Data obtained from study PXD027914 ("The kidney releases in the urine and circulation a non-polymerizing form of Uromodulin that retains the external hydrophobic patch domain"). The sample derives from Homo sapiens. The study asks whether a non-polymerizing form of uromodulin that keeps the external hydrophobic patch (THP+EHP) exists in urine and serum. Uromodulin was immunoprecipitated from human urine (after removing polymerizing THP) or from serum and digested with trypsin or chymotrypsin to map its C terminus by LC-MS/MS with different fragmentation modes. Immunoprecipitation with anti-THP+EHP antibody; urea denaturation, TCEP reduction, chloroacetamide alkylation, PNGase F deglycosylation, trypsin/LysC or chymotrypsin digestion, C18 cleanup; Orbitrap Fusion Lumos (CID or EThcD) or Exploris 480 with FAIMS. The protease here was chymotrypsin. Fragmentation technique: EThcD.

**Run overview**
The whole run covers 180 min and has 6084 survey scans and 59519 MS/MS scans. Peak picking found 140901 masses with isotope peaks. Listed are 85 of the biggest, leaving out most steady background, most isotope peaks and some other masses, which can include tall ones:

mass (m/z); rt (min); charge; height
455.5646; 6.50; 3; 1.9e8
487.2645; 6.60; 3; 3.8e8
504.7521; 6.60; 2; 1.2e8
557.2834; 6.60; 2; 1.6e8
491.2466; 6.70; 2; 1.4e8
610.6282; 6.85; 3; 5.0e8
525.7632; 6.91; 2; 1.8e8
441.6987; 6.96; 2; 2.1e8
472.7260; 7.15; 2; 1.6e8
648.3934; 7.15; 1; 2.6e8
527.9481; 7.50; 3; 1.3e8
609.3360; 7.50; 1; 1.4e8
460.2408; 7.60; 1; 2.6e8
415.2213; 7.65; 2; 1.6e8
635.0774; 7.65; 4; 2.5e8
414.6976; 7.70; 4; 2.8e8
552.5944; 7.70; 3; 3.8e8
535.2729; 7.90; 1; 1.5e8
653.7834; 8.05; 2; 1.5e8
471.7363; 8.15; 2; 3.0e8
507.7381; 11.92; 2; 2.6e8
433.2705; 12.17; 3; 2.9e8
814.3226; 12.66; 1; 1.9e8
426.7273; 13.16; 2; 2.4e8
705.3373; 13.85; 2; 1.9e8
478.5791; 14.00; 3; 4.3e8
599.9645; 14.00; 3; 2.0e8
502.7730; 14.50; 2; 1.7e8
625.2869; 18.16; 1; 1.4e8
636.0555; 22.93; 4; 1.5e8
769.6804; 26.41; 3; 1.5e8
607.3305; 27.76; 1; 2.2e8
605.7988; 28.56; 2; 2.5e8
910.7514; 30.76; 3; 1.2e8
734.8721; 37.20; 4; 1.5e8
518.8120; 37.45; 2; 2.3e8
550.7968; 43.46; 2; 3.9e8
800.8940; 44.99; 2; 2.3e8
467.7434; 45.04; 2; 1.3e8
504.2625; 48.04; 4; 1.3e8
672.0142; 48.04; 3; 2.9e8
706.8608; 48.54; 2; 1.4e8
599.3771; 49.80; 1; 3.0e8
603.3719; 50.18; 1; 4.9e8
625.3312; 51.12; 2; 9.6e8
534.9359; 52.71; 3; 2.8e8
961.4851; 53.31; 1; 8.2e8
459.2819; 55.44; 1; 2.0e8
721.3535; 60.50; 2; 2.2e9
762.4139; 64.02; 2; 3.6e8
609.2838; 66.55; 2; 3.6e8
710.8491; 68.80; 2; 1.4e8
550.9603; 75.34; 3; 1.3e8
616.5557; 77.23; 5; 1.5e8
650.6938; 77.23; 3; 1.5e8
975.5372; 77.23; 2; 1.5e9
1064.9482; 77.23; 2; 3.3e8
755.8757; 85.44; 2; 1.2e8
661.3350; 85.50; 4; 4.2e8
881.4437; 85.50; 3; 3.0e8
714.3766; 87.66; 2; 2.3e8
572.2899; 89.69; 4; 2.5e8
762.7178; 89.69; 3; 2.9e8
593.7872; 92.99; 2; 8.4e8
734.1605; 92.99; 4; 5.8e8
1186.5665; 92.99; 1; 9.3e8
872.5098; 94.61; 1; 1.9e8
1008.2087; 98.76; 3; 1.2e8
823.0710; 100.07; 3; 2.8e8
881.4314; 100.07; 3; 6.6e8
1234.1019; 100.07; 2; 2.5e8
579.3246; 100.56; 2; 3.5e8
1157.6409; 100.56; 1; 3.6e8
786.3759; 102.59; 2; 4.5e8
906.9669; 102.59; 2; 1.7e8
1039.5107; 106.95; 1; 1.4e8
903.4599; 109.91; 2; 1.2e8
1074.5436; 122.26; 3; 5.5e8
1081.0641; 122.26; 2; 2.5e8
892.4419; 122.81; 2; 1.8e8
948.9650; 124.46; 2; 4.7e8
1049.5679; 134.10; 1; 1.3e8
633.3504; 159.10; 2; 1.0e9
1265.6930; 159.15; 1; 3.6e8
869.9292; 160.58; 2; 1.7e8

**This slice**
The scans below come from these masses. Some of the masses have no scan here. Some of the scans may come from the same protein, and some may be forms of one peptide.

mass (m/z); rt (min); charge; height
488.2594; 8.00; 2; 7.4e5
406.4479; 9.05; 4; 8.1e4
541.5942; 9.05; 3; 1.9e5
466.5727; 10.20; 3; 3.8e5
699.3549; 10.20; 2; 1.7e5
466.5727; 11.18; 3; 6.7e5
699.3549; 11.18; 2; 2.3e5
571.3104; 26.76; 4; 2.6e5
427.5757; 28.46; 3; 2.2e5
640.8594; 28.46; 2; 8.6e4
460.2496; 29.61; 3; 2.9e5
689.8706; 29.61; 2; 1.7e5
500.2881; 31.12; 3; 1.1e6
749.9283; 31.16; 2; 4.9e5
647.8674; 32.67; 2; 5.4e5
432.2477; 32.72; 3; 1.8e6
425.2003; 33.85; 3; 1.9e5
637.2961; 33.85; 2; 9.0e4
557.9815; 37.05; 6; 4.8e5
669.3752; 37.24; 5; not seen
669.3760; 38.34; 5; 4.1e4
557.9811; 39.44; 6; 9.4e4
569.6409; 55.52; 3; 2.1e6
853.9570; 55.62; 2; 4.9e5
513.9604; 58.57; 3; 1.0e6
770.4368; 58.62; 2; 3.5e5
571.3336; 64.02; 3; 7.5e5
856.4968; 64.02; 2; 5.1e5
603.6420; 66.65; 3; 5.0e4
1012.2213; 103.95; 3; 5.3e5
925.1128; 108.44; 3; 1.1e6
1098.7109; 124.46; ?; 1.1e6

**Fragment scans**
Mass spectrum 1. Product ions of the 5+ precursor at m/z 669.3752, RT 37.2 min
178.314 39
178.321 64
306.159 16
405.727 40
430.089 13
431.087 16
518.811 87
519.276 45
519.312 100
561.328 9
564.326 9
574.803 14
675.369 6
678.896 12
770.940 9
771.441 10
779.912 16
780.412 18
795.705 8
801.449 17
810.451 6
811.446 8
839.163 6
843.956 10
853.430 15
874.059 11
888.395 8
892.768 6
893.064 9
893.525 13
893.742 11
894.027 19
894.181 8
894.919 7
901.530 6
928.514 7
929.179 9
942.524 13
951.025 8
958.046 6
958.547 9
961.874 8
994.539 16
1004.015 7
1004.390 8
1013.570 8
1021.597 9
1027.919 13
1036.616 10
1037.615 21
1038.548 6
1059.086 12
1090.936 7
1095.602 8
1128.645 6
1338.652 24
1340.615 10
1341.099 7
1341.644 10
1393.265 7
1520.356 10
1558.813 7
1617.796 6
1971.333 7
Best candidate: KC[Carbamidomethyl]RVNSAAFPAPIEKTISKTKGRPKAPQVY
Assignment confidence: 0.90
Competing matches: none
Peak identities: {"958.547": "y8", "901.530": "y16^2", "942.524": "z8", "564.326": "z10^2 +KG", "678.896": "z12^2 +KT", "893.525": "z16^2", "958.046": "z17^2 +E", "1013.570": "z28^3", "306.159": "c2 +KC[Carbamidomethyl]", "561.328": "c4 +RV", "675.369": "c5 +N", "574.803": "c10^2", "1558.813": "c14", "779.912": "c14^2", "843.956": "c15^2 +K", "951.025": "c17^2 +TI", "994.539": "c18^2 +S", "801.449": "c22^3", "1128.645": "z10+H", "780.412": "c14^2 M+1", "894.027": "z16^2 M+1"}

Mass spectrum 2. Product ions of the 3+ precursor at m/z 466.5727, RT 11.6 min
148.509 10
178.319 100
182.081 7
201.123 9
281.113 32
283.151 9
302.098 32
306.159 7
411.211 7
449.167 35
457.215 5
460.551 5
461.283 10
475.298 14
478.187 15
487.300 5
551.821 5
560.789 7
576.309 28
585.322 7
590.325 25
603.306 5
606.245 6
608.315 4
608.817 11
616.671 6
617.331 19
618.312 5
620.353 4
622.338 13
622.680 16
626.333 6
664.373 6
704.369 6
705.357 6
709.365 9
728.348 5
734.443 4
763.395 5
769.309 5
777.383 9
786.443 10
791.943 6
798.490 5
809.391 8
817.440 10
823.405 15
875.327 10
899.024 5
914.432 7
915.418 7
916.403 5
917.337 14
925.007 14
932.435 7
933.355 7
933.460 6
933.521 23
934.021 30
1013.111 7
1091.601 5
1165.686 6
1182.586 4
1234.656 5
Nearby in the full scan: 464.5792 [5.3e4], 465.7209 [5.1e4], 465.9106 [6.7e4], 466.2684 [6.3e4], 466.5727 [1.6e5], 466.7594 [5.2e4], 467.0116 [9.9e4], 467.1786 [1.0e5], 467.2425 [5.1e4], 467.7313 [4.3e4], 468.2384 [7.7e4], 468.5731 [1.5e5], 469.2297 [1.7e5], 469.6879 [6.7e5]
Best candidate: TISRDNSKNSLY
Assignment confidence: 0.90
Competing matches: none
From: Immunoglobulin heavy variable 3-43D (IGHV3-43D, P0DP04) (or a close relative)
Peak identities: {"182.081": "y1 +Y", "608.315": "z5", "809.391": "z7 +NS", "608.817": "b11^2", "475.298": "c4", "590.325": "c5 +D", "704.369": "c6 +N", "560.789": "c10^2", "617.331": "c11^2 +L"}

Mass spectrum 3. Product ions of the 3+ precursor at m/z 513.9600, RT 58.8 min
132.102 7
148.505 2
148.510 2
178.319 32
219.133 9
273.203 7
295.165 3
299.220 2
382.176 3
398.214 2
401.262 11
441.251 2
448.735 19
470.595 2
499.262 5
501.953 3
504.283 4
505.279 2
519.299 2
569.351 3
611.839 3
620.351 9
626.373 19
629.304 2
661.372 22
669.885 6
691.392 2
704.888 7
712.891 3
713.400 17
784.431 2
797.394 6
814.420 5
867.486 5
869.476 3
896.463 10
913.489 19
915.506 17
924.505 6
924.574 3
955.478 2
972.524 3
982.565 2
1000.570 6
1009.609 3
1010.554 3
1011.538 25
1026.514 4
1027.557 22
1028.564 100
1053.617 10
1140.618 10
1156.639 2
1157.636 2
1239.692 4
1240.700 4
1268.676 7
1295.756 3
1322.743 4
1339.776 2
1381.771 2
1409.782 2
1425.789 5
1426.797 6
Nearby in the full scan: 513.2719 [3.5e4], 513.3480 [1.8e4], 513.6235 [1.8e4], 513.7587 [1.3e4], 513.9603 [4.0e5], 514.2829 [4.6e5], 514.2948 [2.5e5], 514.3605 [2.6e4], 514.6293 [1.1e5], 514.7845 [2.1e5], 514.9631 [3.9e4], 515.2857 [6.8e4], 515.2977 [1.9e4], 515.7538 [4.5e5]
Best candidate: VRQAPGKGLEWVSL
Assignment confidence: 0.99
Competing matches: none
From: Immunoglobulin heavy variable 3-43D (IGHV3-43D, P0DP04) (or a close relative)
Peak identities: {"132.102": "y1 +L", "219.133": "y2 +S", "504.283": "y4 +WV", "1156.639": "y11", "915.506": "z8", "972.524": "z9 +G", "1140.618": "z11 +AP", "1268.676": "z12 +Q", "712.891": "z13^2 +R", "611.839": "b11^2", "661.372": "b12^2 +V", "704.888": "b13^2 +S", "273.203": "c2 +VR", "401.262": "c3 +Q", "569.351": "c5 +AP", "626.373": "c6 +G", "924.574": "c9 +KGL", "1053.617": "c10 +E", "1239.692": "c11 +W", "620.351": "c11^2", "669.885": "c12^2 +V", "1425.789": "c13 +S", "713.400": "c13^2", "1157.636": "y11 M+1", "1240.700": "c11 M+1", "1426.797": "c13 M+1"}

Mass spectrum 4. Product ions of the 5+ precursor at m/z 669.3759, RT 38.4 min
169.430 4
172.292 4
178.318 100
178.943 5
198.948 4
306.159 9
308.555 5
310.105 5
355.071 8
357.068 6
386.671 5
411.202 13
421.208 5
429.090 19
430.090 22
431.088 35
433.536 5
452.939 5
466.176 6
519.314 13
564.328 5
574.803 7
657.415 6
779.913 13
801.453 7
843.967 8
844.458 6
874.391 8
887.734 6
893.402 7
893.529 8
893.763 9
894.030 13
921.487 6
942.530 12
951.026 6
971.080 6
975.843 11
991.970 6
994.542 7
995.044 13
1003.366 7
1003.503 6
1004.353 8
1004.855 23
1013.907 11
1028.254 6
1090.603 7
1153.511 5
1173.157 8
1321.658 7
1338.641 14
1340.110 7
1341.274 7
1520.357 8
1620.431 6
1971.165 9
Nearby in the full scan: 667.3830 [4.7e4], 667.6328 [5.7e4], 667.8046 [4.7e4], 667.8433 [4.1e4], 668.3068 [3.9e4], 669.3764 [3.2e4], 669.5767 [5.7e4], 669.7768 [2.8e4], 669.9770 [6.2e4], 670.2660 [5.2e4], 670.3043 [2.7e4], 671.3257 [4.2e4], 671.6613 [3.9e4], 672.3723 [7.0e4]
Same precursor as scan 1. The peaks in common include scan 1's c14^2, c15^2, c17^2, c18^2, c22^3, z8, z10^2 and z16^2.
Best candidate: KC[Carbamidomethyl]RVNSAAFPAPIEKTISKTKGRPKAPQVY
Assignment confidence: 0.90
Competing matches: none
Peak identities: {"942.530": "z8", "564.328": "z10^2 +KG", "452.939": "z12^3 +KT", "893.529": "z16^2", "306.159": "c2 +KC[Carbamidomethyl]", "574.803": "c10^2", "779.913": "c14^2", "843.967": "c15^2 +K", "951.026": "c17^2 +TI", "994.542": "c18^2 +S", "1173.157": "c21^2 +KTK", "801.453": "c22^3 +G", "894.030": "z16^2 M+1", "995.044": "c18^2 M+1"}

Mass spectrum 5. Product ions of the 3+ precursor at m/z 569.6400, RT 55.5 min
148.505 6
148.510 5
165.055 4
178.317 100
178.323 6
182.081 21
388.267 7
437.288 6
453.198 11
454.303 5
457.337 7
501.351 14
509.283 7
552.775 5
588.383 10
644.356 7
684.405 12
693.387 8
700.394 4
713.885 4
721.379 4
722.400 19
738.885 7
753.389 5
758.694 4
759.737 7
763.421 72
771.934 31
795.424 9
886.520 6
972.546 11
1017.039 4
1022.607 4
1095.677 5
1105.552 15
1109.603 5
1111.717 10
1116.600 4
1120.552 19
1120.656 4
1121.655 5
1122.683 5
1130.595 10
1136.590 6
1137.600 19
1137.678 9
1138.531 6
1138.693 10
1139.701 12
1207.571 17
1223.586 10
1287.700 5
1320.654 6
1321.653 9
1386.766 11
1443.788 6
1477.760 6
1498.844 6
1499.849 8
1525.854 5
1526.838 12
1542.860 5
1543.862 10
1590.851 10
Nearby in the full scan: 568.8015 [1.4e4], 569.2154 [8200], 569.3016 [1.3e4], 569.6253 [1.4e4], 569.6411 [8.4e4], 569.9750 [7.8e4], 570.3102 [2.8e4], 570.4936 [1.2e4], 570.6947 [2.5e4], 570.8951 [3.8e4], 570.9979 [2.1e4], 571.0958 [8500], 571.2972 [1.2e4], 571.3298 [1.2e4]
Best candidate: TLRISRVEAEDVGVY
Assignment confidence: 0.99
Competing matches: none
Peak identities: {"182.081": "y1 +Y", "1223.586": "y11", "1207.571": "z11", "1320.654": "z12 +I", "738.885": "z13^2 +R", "795.424": "z14^2 +L", "713.885": "b13^2", "763.421": "b14^2 +V", "388.267": "c3 +TLR", "501.351": "c4 +I", "588.383": "c5 +S", "1287.700": "c11", "644.356": "c11^2", "1386.766": "c12 +V", "1443.788": "c13 +G", "722.400": "c13^2", "1542.860": "c14 +V", "771.934": "c14^2", "1477.760": "z13+H", "1590.851": "z14+H", "1321.653": "z12 M+1"}

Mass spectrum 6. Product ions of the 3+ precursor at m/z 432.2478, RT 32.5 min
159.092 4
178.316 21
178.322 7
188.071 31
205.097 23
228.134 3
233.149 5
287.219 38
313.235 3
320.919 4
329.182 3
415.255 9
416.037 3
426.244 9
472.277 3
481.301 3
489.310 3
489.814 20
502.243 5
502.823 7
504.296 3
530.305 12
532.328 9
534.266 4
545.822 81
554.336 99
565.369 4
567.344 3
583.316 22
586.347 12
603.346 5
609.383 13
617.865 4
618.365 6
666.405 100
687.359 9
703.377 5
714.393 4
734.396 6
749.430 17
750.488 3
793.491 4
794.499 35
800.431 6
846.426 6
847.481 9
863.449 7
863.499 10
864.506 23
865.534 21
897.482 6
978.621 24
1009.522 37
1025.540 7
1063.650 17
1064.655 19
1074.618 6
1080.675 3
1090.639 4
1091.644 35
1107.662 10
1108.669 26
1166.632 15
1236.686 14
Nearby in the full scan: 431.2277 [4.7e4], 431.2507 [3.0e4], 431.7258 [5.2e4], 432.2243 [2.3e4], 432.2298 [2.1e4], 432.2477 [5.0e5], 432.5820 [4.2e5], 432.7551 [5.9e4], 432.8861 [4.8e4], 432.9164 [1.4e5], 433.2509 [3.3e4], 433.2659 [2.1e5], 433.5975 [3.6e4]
Best candidate: IRQPPGKALEW
Assignment confidence: 0.99
Competing matches: none
From: Immunoglobulin heavy variable 2-5 (IGHV2-5, P01817) (or a close relative)
Peak identities: {"205.097": "y1 +W", "703.377": "y6", "800.431": "y7 +P", "897.482": "y8 +P", "1025.540": "y9 +Q", "502.243": "z4", "687.359": "z6 +GK", "1009.522": "z9 +QPP", "583.316": "z10^2 +R", "481.301": "b9^2", "1090.639": "b10 +E", "545.822": "b10^2", "287.219": "c2 +IR", "609.383": "c5 +QPP", "666.405": "c6 +G", "794.499": "c7 +K", "865.534": "c8 +A", "978.621": "c9 +L", "489.814": "c9^2", "1107.662": "c10 +E", "554.336": "c10^2", "1166.632": "z10+H", "793.491": "c7-H", "426.244": "precursor-H2O^3", "159.092": "imm. W"}

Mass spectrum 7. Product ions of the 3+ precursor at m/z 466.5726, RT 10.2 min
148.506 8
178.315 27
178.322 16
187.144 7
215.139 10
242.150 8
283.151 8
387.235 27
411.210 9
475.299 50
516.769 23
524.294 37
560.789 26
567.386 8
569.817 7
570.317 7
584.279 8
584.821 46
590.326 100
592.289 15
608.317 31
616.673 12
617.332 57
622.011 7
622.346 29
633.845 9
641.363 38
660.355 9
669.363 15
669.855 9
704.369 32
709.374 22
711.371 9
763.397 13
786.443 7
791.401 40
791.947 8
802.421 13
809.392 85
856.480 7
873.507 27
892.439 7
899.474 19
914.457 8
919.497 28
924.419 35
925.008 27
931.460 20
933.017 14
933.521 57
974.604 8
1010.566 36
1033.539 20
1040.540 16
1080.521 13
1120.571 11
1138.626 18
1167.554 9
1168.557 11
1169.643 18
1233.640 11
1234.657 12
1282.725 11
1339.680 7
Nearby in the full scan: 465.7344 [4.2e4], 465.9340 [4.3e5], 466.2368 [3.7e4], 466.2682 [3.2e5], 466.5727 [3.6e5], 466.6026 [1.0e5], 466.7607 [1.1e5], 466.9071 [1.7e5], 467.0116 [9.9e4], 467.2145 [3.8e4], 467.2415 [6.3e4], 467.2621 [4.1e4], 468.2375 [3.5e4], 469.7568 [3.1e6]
Same precursor as scan 2. The peaks in common include that scan's c4, c5, c6, c10^2, c11^2, z5 and z7.
Best candidate: TISRDNSKNSLY
Assignment confidence: 0.99
Competing matches: none
From: Immunoglobulin heavy variable 3-43D (IGHV3-43D, P0DP04) (or a close relative)
Peak identities: {"711.371": "y6", "592.289": "y10^2", "608.317": "z5", "809.392": "z7 +NS", "924.419": "z8 +D", "1080.521": "z9 +R", "1167.554": "z10 +S", "584.279": "z10^2", "215.139": "b2 +TI", "475.299": "c4", "590.326": "c5 +D", "704.369": "c6 +N", "791.401": "c7 +S", "919.497": "c8 +K", "1033.539": "c9 +N", "1120.571": "c10 +S", "560.789": "c10^2", "617.332": "c11^2 +L", "1168.557": "z10+H", "187.144": "a2"}

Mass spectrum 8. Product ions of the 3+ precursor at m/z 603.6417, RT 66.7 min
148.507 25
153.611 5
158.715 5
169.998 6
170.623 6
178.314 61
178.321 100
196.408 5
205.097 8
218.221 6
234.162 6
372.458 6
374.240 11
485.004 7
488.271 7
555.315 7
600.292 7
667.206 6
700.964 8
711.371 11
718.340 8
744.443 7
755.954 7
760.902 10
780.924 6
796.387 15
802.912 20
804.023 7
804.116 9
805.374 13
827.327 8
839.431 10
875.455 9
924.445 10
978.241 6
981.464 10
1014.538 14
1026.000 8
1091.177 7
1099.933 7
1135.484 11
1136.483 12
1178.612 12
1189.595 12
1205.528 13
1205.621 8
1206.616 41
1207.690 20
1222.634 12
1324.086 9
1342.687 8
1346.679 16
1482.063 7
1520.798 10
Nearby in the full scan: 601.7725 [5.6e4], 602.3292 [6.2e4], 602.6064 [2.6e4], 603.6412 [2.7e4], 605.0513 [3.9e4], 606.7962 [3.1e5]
Best candidate: DLKC[Carbamidomethyl]VVPGQAHAQVTW
Assignment confidence: 0.99
Competing matches: none
From: Basement membrane-specific heparan sulfate proteoglycan core protein (HSPG2, P98160)
Peak identities: {"205.097": "y1 +W", "796.387": "z7", "924.445": "z8 +Q", "981.464": "z9 +G", "839.431": "z15^2", "802.912": "b15^2", "374.240": "c3 +DLK", "1014.538": "c9", "1222.634": "c11 +AH", "711.371": "c13^2 +AQ", "1520.798": "c14 +V", "760.902": "c14^2", "718.340": "y13-NH3^2"}

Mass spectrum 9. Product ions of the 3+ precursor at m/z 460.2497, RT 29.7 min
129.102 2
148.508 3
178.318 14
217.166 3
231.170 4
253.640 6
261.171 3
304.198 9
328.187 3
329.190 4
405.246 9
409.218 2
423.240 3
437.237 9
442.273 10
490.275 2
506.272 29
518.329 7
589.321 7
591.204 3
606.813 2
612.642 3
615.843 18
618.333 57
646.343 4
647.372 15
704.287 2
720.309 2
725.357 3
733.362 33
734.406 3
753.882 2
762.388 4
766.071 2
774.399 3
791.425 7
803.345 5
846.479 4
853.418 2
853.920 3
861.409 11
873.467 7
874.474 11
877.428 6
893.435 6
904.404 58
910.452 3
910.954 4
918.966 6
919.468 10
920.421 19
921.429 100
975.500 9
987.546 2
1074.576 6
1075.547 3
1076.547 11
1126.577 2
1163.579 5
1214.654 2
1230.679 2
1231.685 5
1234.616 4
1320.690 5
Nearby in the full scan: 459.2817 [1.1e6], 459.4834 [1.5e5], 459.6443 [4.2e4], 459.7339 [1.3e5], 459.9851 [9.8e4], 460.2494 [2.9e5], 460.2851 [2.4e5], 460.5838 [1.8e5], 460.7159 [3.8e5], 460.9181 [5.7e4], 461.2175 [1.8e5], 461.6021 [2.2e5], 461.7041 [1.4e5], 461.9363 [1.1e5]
Best candidate: KASTLESGVPSRF
Assignment confidence: 0.99
Competing matches: none
Peak identities: {"409.218": "y3 +SRF", "506.272": "y4 +P", "253.640": "y4^2", "589.321": "z5", "646.343": "z6 +G", "975.500": "z9 +LES", "1076.547": "z10 +T", "1163.579": "z11 +S", "1234.616": "z12 +A", "774.399": "b8", "873.467": "b9 +V", "437.237": "b9^2", "217.166": "c2 +KA", "304.198": "c3 +S", "405.246": "c4 +T", "518.329": "c5 +L", "647.372": "c6 +E", "734.406": "c7 +S", "791.425": "c8 +G", "987.546": "c10 +VP", "1074.576": "c11 +S", "1230.679": "c12 +R", "615.843": "c12^2", "861.409": "y8-NH3", "1075.547": "y10-NH3"}

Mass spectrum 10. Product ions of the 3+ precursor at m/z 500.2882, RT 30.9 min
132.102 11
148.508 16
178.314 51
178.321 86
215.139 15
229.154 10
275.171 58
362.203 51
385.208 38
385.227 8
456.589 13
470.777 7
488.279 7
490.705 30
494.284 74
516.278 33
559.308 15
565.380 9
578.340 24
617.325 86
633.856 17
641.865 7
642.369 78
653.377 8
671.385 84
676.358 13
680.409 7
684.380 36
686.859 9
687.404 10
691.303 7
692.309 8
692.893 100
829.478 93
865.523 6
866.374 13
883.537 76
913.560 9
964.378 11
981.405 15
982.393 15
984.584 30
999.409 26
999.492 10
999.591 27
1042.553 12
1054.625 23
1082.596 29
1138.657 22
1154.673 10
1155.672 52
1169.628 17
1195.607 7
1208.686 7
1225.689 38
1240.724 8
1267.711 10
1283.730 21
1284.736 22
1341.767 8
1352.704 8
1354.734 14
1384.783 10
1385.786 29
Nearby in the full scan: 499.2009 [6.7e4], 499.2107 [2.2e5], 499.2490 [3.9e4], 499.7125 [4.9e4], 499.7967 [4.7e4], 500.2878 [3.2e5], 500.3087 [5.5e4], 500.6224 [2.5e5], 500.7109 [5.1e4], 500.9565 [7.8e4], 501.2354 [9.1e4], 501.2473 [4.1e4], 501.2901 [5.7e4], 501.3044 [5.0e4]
Best candidate: KESGPTLVKPTQTL
Assignment confidence: 0.99
Competing matches: none
From: Immunoglobulin heavy variable 2-5 (IGHV2-5, P01817)
Peak identities: {"132.102": "y1 +L", "559.308": "y5", "687.404": "y6 +K", "1154.673": "y11", "671.385": "z6", "883.537": "z8 +LV", "984.584": "z9 +T", "1225.689": "z12 +SGP", "1354.734": "z13 +E", "470.777": "b9^2", "633.856": "b12^2 +PTQ", "684.380": "b13^2 +T", "275.171": "c2 +KE", "362.203": "c3 +S", "516.278": "c5 +GP", "617.325": "c6 +T", "829.478": "c8 +LV", "1054.625": "c10 +KP", "1155.672": "c11 +T", "578.340": "c11^2", "1283.730": "c12 +Q", "642.369": "c12^2", "1384.783": "c13 +T", "692.893": "c13^2", "215.139": "y2-H2O", "385.227": "y7-NH3^2", "494.284": "precursor-H2O^3", "1284.736": "c12 M+1"}

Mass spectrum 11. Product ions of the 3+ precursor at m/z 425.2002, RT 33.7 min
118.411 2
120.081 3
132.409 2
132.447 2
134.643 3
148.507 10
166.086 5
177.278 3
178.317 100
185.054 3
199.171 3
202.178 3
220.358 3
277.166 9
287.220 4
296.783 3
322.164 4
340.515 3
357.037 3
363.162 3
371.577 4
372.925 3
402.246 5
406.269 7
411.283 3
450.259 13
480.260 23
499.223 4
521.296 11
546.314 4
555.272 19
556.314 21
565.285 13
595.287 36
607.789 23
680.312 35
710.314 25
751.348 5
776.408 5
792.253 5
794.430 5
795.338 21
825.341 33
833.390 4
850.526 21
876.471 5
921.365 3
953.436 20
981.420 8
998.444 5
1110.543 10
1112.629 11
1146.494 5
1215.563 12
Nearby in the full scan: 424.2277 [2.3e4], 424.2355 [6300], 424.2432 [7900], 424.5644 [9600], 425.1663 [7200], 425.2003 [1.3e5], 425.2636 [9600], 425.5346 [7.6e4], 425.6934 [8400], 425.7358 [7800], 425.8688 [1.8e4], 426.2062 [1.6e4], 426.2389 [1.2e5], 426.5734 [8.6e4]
Best candidate: IYWDDDKRY
Assignment confidence: 0.99
Competing matches: none
From: Immunoglobulin heavy variable 2-5 (IGHV2-5, P01817)
Peak identities: {"499.223": "y7^2", "322.164": "z2 +RY", "450.259": "z3 +K", "565.285": "z4 +D", "680.312": "z5 +D", "795.338": "z6 +D", "981.420": "z7 +W", "480.260": "c3 +IYW", "595.287": "c4 +D", "710.314": "c5 +D", "825.341": "c6 +D", "953.436": "c7 +K", "555.272": "c8^2 +R"}

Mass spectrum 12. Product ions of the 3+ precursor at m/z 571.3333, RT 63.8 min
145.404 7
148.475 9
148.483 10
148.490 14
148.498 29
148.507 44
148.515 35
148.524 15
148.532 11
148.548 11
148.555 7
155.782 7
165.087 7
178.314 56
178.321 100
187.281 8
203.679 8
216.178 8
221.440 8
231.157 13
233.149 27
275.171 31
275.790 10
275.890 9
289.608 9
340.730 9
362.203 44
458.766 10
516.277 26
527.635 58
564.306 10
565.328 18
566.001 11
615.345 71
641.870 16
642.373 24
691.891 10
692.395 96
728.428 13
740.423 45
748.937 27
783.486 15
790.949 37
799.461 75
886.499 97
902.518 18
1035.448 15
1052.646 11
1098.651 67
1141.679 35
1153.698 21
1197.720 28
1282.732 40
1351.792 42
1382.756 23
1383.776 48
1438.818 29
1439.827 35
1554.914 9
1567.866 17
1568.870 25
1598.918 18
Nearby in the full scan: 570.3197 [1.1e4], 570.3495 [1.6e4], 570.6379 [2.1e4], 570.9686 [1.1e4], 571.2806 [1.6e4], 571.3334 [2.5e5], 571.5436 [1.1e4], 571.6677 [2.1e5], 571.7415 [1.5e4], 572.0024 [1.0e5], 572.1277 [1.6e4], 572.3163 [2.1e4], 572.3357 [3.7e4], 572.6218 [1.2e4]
Best candidate: KESGPVLVKPTETLTL
Assignment confidence: 0.99
Competing matches: none
From: Immunoglobulin heavy variable 2-26 (IGHV2-26, A0A0B4J1V2)
Peak identities: {"233.149": "y2 +TL", "902.518": "y8", "886.499": "z8", "1098.651": "z10 +LV", "1197.720": "z11 +V", "1351.792": "z13 +GP", "1438.818": "z14 +S", "1567.866": "z15 +E", "740.423": "b14^2", "790.949": "b15^2 +T", "275.171": "c2 +KE", "362.203": "c3 +S", "516.277": "c5 +GP", "615.345": "c6 +V", "728.428": "c7 +L", "1052.646": "c10 +VKP", "1153.698": "c11 +T", "1282.732": "c12 +E", "641.870": "c12^2", "1383.776": "c13 +T", "692.395": "c13^2", "748.937": "c14^2 +L", "799.461": "c15^2 +T", "1439.827": "z14+H", "1568.870": "z15+H", "565.328": "precursor-H2O^3", "642.373": "c12^2 M+1"}

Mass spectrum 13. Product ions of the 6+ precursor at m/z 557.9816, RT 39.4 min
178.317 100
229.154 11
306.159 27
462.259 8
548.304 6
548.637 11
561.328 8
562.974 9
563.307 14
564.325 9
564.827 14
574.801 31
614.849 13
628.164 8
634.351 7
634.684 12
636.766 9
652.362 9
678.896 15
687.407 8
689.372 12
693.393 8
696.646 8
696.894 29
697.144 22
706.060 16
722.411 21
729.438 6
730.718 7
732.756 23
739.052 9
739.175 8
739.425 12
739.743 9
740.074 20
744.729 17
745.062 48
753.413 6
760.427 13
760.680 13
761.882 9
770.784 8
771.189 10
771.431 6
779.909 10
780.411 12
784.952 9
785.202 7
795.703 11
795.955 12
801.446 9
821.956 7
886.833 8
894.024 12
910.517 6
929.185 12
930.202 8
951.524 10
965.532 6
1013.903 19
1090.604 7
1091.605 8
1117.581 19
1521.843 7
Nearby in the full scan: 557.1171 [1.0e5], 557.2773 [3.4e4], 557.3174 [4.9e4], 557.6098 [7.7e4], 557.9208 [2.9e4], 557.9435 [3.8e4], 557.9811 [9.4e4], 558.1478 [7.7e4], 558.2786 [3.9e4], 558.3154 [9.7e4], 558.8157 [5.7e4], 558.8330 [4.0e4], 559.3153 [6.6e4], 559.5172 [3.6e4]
The same neutral mass as scan 4, at another charge. The peaks in common include scan 4's c2, c10^2, c14^2, c22^3 and z10^2.
Best candidate: KC[Carbamidomethyl]RVNSAAFPAPIEKTISKTKGRPKAPQVY
Assignment confidence: 0.90
Competing matches: none
Peak identities: {"689.372": "z6", "564.325": "z10^2", "614.849": "z11^2 +T", "678.896": "z12^2 +K", "722.411": "z13^2 +S", "732.756": "z20^3", "306.159": "c2 +KC[Carbamidomethyl]", "462.259": "c3 +R", "561.328": "c4 +V", "574.801": "c10^2", "779.909": "c14^2", "562.974": "c15^3 +K", "634.351": "c17^3 +TI", "706.060": "c19^3 +SK", "739.743": "c20^3 +T", "801.446": "c22^3 +KG", "563.307": "c15^3 M+1", "634.684": "c17^3 M+1", "740.074": "c20^3 M+1", "780.411": "c14^2 M+1"}

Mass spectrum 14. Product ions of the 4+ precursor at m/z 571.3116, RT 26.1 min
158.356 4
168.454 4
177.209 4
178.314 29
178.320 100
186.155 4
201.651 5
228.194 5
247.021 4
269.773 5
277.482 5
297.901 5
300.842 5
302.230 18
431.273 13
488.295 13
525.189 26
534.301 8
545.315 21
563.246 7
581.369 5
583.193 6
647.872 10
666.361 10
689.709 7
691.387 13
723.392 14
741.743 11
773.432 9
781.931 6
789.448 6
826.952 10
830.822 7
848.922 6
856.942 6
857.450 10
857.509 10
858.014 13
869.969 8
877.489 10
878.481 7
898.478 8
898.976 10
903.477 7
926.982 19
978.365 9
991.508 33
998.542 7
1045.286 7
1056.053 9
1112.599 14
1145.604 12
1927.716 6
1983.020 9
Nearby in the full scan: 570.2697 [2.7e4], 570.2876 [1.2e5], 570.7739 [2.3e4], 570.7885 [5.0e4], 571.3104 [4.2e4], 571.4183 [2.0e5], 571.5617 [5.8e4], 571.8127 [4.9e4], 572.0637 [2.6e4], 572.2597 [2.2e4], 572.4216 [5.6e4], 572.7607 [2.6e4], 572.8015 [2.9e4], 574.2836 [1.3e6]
Best candidate: RKEGGSLPPQARSERTDIATL
Assignment confidence: 0.99
Competing matches: none
From: Basement membrane-specific heparan sulfate proteoglycan core protein (HSPG2, P98160)
Peak identities: {"789.448": "y7", "773.432": "z7", "1145.604": "z10 +RSE", "869.969": "z16^2", "898.478": "z17^2 +G", "926.982": "z18^2 +G", "991.508": "z19^2 +E", "302.230": "c2 +RK", "431.273": "c3 +E", "488.295": "c4 +G", "545.315": "c5 +G", "534.301": "c10^2", "647.872": "c12^2 +AR", "691.387": "c13^2 +S", "998.542": "c18^2", "689.709": "c19^3 +A", "723.392": "c20^3 +T", "903.477": "z8+H", "1983.020": "z19+H", "898.976": "z17^2 M+1"}

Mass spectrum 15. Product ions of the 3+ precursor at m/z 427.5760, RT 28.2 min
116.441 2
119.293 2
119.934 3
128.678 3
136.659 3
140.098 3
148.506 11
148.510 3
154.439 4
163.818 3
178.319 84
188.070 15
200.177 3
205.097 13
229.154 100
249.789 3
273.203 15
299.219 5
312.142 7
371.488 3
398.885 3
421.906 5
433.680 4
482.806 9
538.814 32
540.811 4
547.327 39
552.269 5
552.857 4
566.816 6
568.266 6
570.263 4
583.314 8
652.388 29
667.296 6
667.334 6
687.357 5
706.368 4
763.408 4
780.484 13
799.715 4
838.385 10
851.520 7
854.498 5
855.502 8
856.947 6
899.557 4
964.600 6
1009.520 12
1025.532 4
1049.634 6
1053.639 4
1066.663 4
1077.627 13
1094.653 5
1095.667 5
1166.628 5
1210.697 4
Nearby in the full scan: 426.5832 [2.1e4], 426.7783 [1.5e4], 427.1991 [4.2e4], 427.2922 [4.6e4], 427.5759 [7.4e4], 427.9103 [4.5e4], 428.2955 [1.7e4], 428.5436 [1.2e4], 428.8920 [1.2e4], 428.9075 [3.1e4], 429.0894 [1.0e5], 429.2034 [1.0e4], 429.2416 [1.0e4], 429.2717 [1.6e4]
Best candidate: VRQPPGKALEW
Assignment confidence: 0.99
Competing matches: none
Peak identities: {"205.097": "y1 +W", "1025.532": "y9", "687.357": "z6", "1009.520": "z9 +QPP", "583.314": "z10^2 +R", "538.814": "b10^2", "273.203": "c2 +VR", "652.388": "c6", "780.484": "c7 +K", "851.520": "c8 +A", "964.600": "c9 +L", "482.806": "c9^2", "547.327": "c10^2 +E", "1166.628": "z10+H"}

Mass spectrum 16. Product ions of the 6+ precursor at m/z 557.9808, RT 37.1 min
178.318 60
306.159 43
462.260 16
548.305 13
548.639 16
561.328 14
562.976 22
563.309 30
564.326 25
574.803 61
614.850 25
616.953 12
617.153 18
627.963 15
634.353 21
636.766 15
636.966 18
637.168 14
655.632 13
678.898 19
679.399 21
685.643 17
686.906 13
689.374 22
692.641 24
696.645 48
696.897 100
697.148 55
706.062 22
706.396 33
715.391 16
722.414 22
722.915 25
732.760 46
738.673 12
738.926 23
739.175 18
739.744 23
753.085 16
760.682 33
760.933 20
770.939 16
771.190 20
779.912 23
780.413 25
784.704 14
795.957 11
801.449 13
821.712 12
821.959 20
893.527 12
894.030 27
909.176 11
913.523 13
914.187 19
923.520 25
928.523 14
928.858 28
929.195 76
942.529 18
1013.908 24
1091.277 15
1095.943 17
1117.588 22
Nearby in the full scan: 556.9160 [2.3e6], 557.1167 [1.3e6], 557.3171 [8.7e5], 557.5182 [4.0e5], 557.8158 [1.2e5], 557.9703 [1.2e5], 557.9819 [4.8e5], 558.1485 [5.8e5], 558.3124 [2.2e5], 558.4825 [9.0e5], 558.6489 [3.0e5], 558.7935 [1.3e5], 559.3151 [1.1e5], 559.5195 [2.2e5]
Same neutral mass as scan 1, at another charge and at about the same time. Shared peaks include scan 1's c4, c10^2, c14^2, c22^3, z8, z10^2, z12^2 and z16^2.
Best candidate: KC[Carbamidomethyl]RVNSAAFPAPIEKTISKTKGRPKAPQVY
Assignment confidence: 0.90
Competing matches: none
Peak identities: {"686.906": "y12^2", "689.374": "z6", "942.529": "z8 +RP", "564.326": "z10^2 +KG", "614.850": "z11^2 +T", "678.898": "z12^2 +K", "722.414": "z13^2 +S", "893.527": "z16^2 +KTI", "732.760": "z20^3", "306.159": "c2 +KC[Carbamidomethyl]", "462.260": "c3 +R", "561.328": "c4 +V", "574.803": "c10^2", "715.391": "c13^2 +API", "779.912": "c14^2 +E", "562.976": "c15^3 +K", "634.353": "c17^3 +TI", "706.062": "c19^3 +SK", "739.744": "c20^3 +T", "801.449": "c22^3 +KG", "563.309": "c15^3 M+1", "679.399": "z12^2 M+1", "706.396": "c19^3 M+1", "722.915": "z13^2 M+1", "780.413": "c14^2 M+1"}

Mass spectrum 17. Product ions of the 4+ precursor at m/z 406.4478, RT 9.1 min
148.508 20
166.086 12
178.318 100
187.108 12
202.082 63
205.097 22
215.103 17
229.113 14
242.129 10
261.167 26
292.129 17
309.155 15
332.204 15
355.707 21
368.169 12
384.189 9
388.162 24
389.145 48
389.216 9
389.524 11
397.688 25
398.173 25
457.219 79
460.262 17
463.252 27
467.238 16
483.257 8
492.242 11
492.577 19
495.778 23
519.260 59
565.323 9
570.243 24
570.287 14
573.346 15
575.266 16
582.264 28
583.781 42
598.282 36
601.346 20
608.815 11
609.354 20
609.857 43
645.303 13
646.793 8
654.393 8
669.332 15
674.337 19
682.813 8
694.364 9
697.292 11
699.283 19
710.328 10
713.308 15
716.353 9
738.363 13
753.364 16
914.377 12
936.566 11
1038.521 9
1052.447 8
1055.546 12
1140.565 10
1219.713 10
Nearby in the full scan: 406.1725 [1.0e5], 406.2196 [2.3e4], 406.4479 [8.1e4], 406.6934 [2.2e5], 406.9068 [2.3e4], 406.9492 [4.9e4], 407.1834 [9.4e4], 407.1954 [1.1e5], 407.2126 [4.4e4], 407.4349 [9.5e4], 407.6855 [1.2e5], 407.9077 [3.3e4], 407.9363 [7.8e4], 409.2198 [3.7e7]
Best candidate: SRAQLHGASEEPGHF
Assignment confidence: 0.99
Competing matches: none
From: Basement membrane-specific heparan sulfate proteoglycan core protein (HSPG2, P98160)
Peak identities: {"166.086": "y1 +F", "457.219": "y4 +PGH", "229.113": "y4^2", "570.243": "z5", "699.283": "z6 +E", "914.377": "z9 +GAS", "646.793": "z12^2 +QLH", "519.260": "b10^2", "583.781": "b11^2 +E", "389.524": "b11^3", "261.167": "c2 +SR", "332.204": "c3 +A", "460.262": "c4 +Q", "573.346": "c5 +L", "355.707": "c6^2 +H", "463.252": "c9^2 +GAS", "669.332": "c13^2", "492.242": "c14^3 +H", "697.292": "y6-H2O", "1052.447": "z10+H", "575.266": "b11-NH3^2", "492.577": "c14^3 M+1"}

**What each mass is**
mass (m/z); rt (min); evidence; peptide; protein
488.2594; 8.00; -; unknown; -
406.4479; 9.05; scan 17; SRAQLHGASEEPGHF; HSPG2
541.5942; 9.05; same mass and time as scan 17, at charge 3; SRAQLHGASEEPGHF; HSPG2
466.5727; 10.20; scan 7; TISRDNSKNSLY; IGHV3-43D (or a close relative)
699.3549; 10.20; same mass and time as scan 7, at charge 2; TISRDNSKNSLY; IGHV3-43D (or a close relative)
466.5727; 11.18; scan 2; TISRDNSKNSLY; IGHV3-43D (or a close relative)
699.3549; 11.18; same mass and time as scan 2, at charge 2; TISRDNSKNSLY; IGHV3-43D (or a close relative)
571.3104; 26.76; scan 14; RKEGGSLPPQARSERTDIATL; HSPG2
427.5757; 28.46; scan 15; VRQPPGKALEW; -
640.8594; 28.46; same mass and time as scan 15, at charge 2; VRQPPGKALEW; -
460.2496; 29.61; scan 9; KASTLESGVPSRF; -
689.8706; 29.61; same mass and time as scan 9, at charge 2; KASTLESGVPSRF; -
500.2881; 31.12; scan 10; KESGPTLVKPTQTL; IGHV2-5
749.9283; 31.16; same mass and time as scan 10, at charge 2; KESGPTLVKPTQTL; IGHV2-5
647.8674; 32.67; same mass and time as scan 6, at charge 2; IRQPPGKALEW; IGHV2-5 (or a close relative)
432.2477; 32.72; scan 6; IRQPPGKALEW; IGHV2-5 (or a close relative)
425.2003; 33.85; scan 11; IYWDDDKRY; IGHV2-5
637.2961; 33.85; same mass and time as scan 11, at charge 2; IYWDDDKRY; IGHV2-5
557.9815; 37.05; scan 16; KC[Carbamidomethyl]RVNSAAFPAPIEKTISKTKGRPKAPQVY; -
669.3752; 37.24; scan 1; KC[Carbamidomethyl]RVNSAAFPAPIEKTISKTKGRPKAPQVY; -
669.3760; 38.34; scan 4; KC[Carbamidomethyl]RVNSAAFPAPIEKTISKTKGRPKAPQVY; -
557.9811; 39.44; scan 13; KC[Carbamidomethyl]RVNSAAFPAPIEKTISKTKGRPKAPQVY; -
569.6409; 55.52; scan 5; TLRISRVEAEDVGVY; -
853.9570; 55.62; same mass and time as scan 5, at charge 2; TLRISRVEAEDVGVY; -
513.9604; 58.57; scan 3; VRQAPGKGLEWVSL; IGHV3-43D (or a close relative)
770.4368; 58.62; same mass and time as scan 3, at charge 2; VRQAPGKGLEWVSL; IGHV3-43D (or a close relative)
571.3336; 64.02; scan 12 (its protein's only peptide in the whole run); KESGPVLVKPTETLTL; IGHV2-26 (rests on one peptide)
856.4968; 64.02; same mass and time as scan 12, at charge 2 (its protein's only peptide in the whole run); KESGPVLVKPTETLTL; IGHV2-26 (rests on one peptide)
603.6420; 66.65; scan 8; DLKC[Carbamidomethyl]VVPGQAHAQVTW; HSPG2
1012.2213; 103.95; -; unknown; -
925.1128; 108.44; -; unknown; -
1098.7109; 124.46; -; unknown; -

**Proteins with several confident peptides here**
- Scans 2, 3 and 7: 2 peptides of Immunoglobulin heavy variable 3-43D (IGHV3-43D, P0DP04). These scans cover residues 56-69 and 88-99 of its 118 residues. Each could also come from a close relative.
- Scans 6, 10 and 11: 3 peptides of Immunoglobulin heavy variable 2-5 (IGHV2-5, P01817). These scans cover residues 24-37, 58-68 and 72-80 of its 119 residues. 1 of the peptides could also come from a close relative.
- Scans 8, 14 and 17: 3 peptides of Basement membrane-specific heparan sulfate proteoglycan core protein (HSPG2, P98160). These scans cover residues 939-953, 1990-2010 and 2845-2860 of its 4391 residues.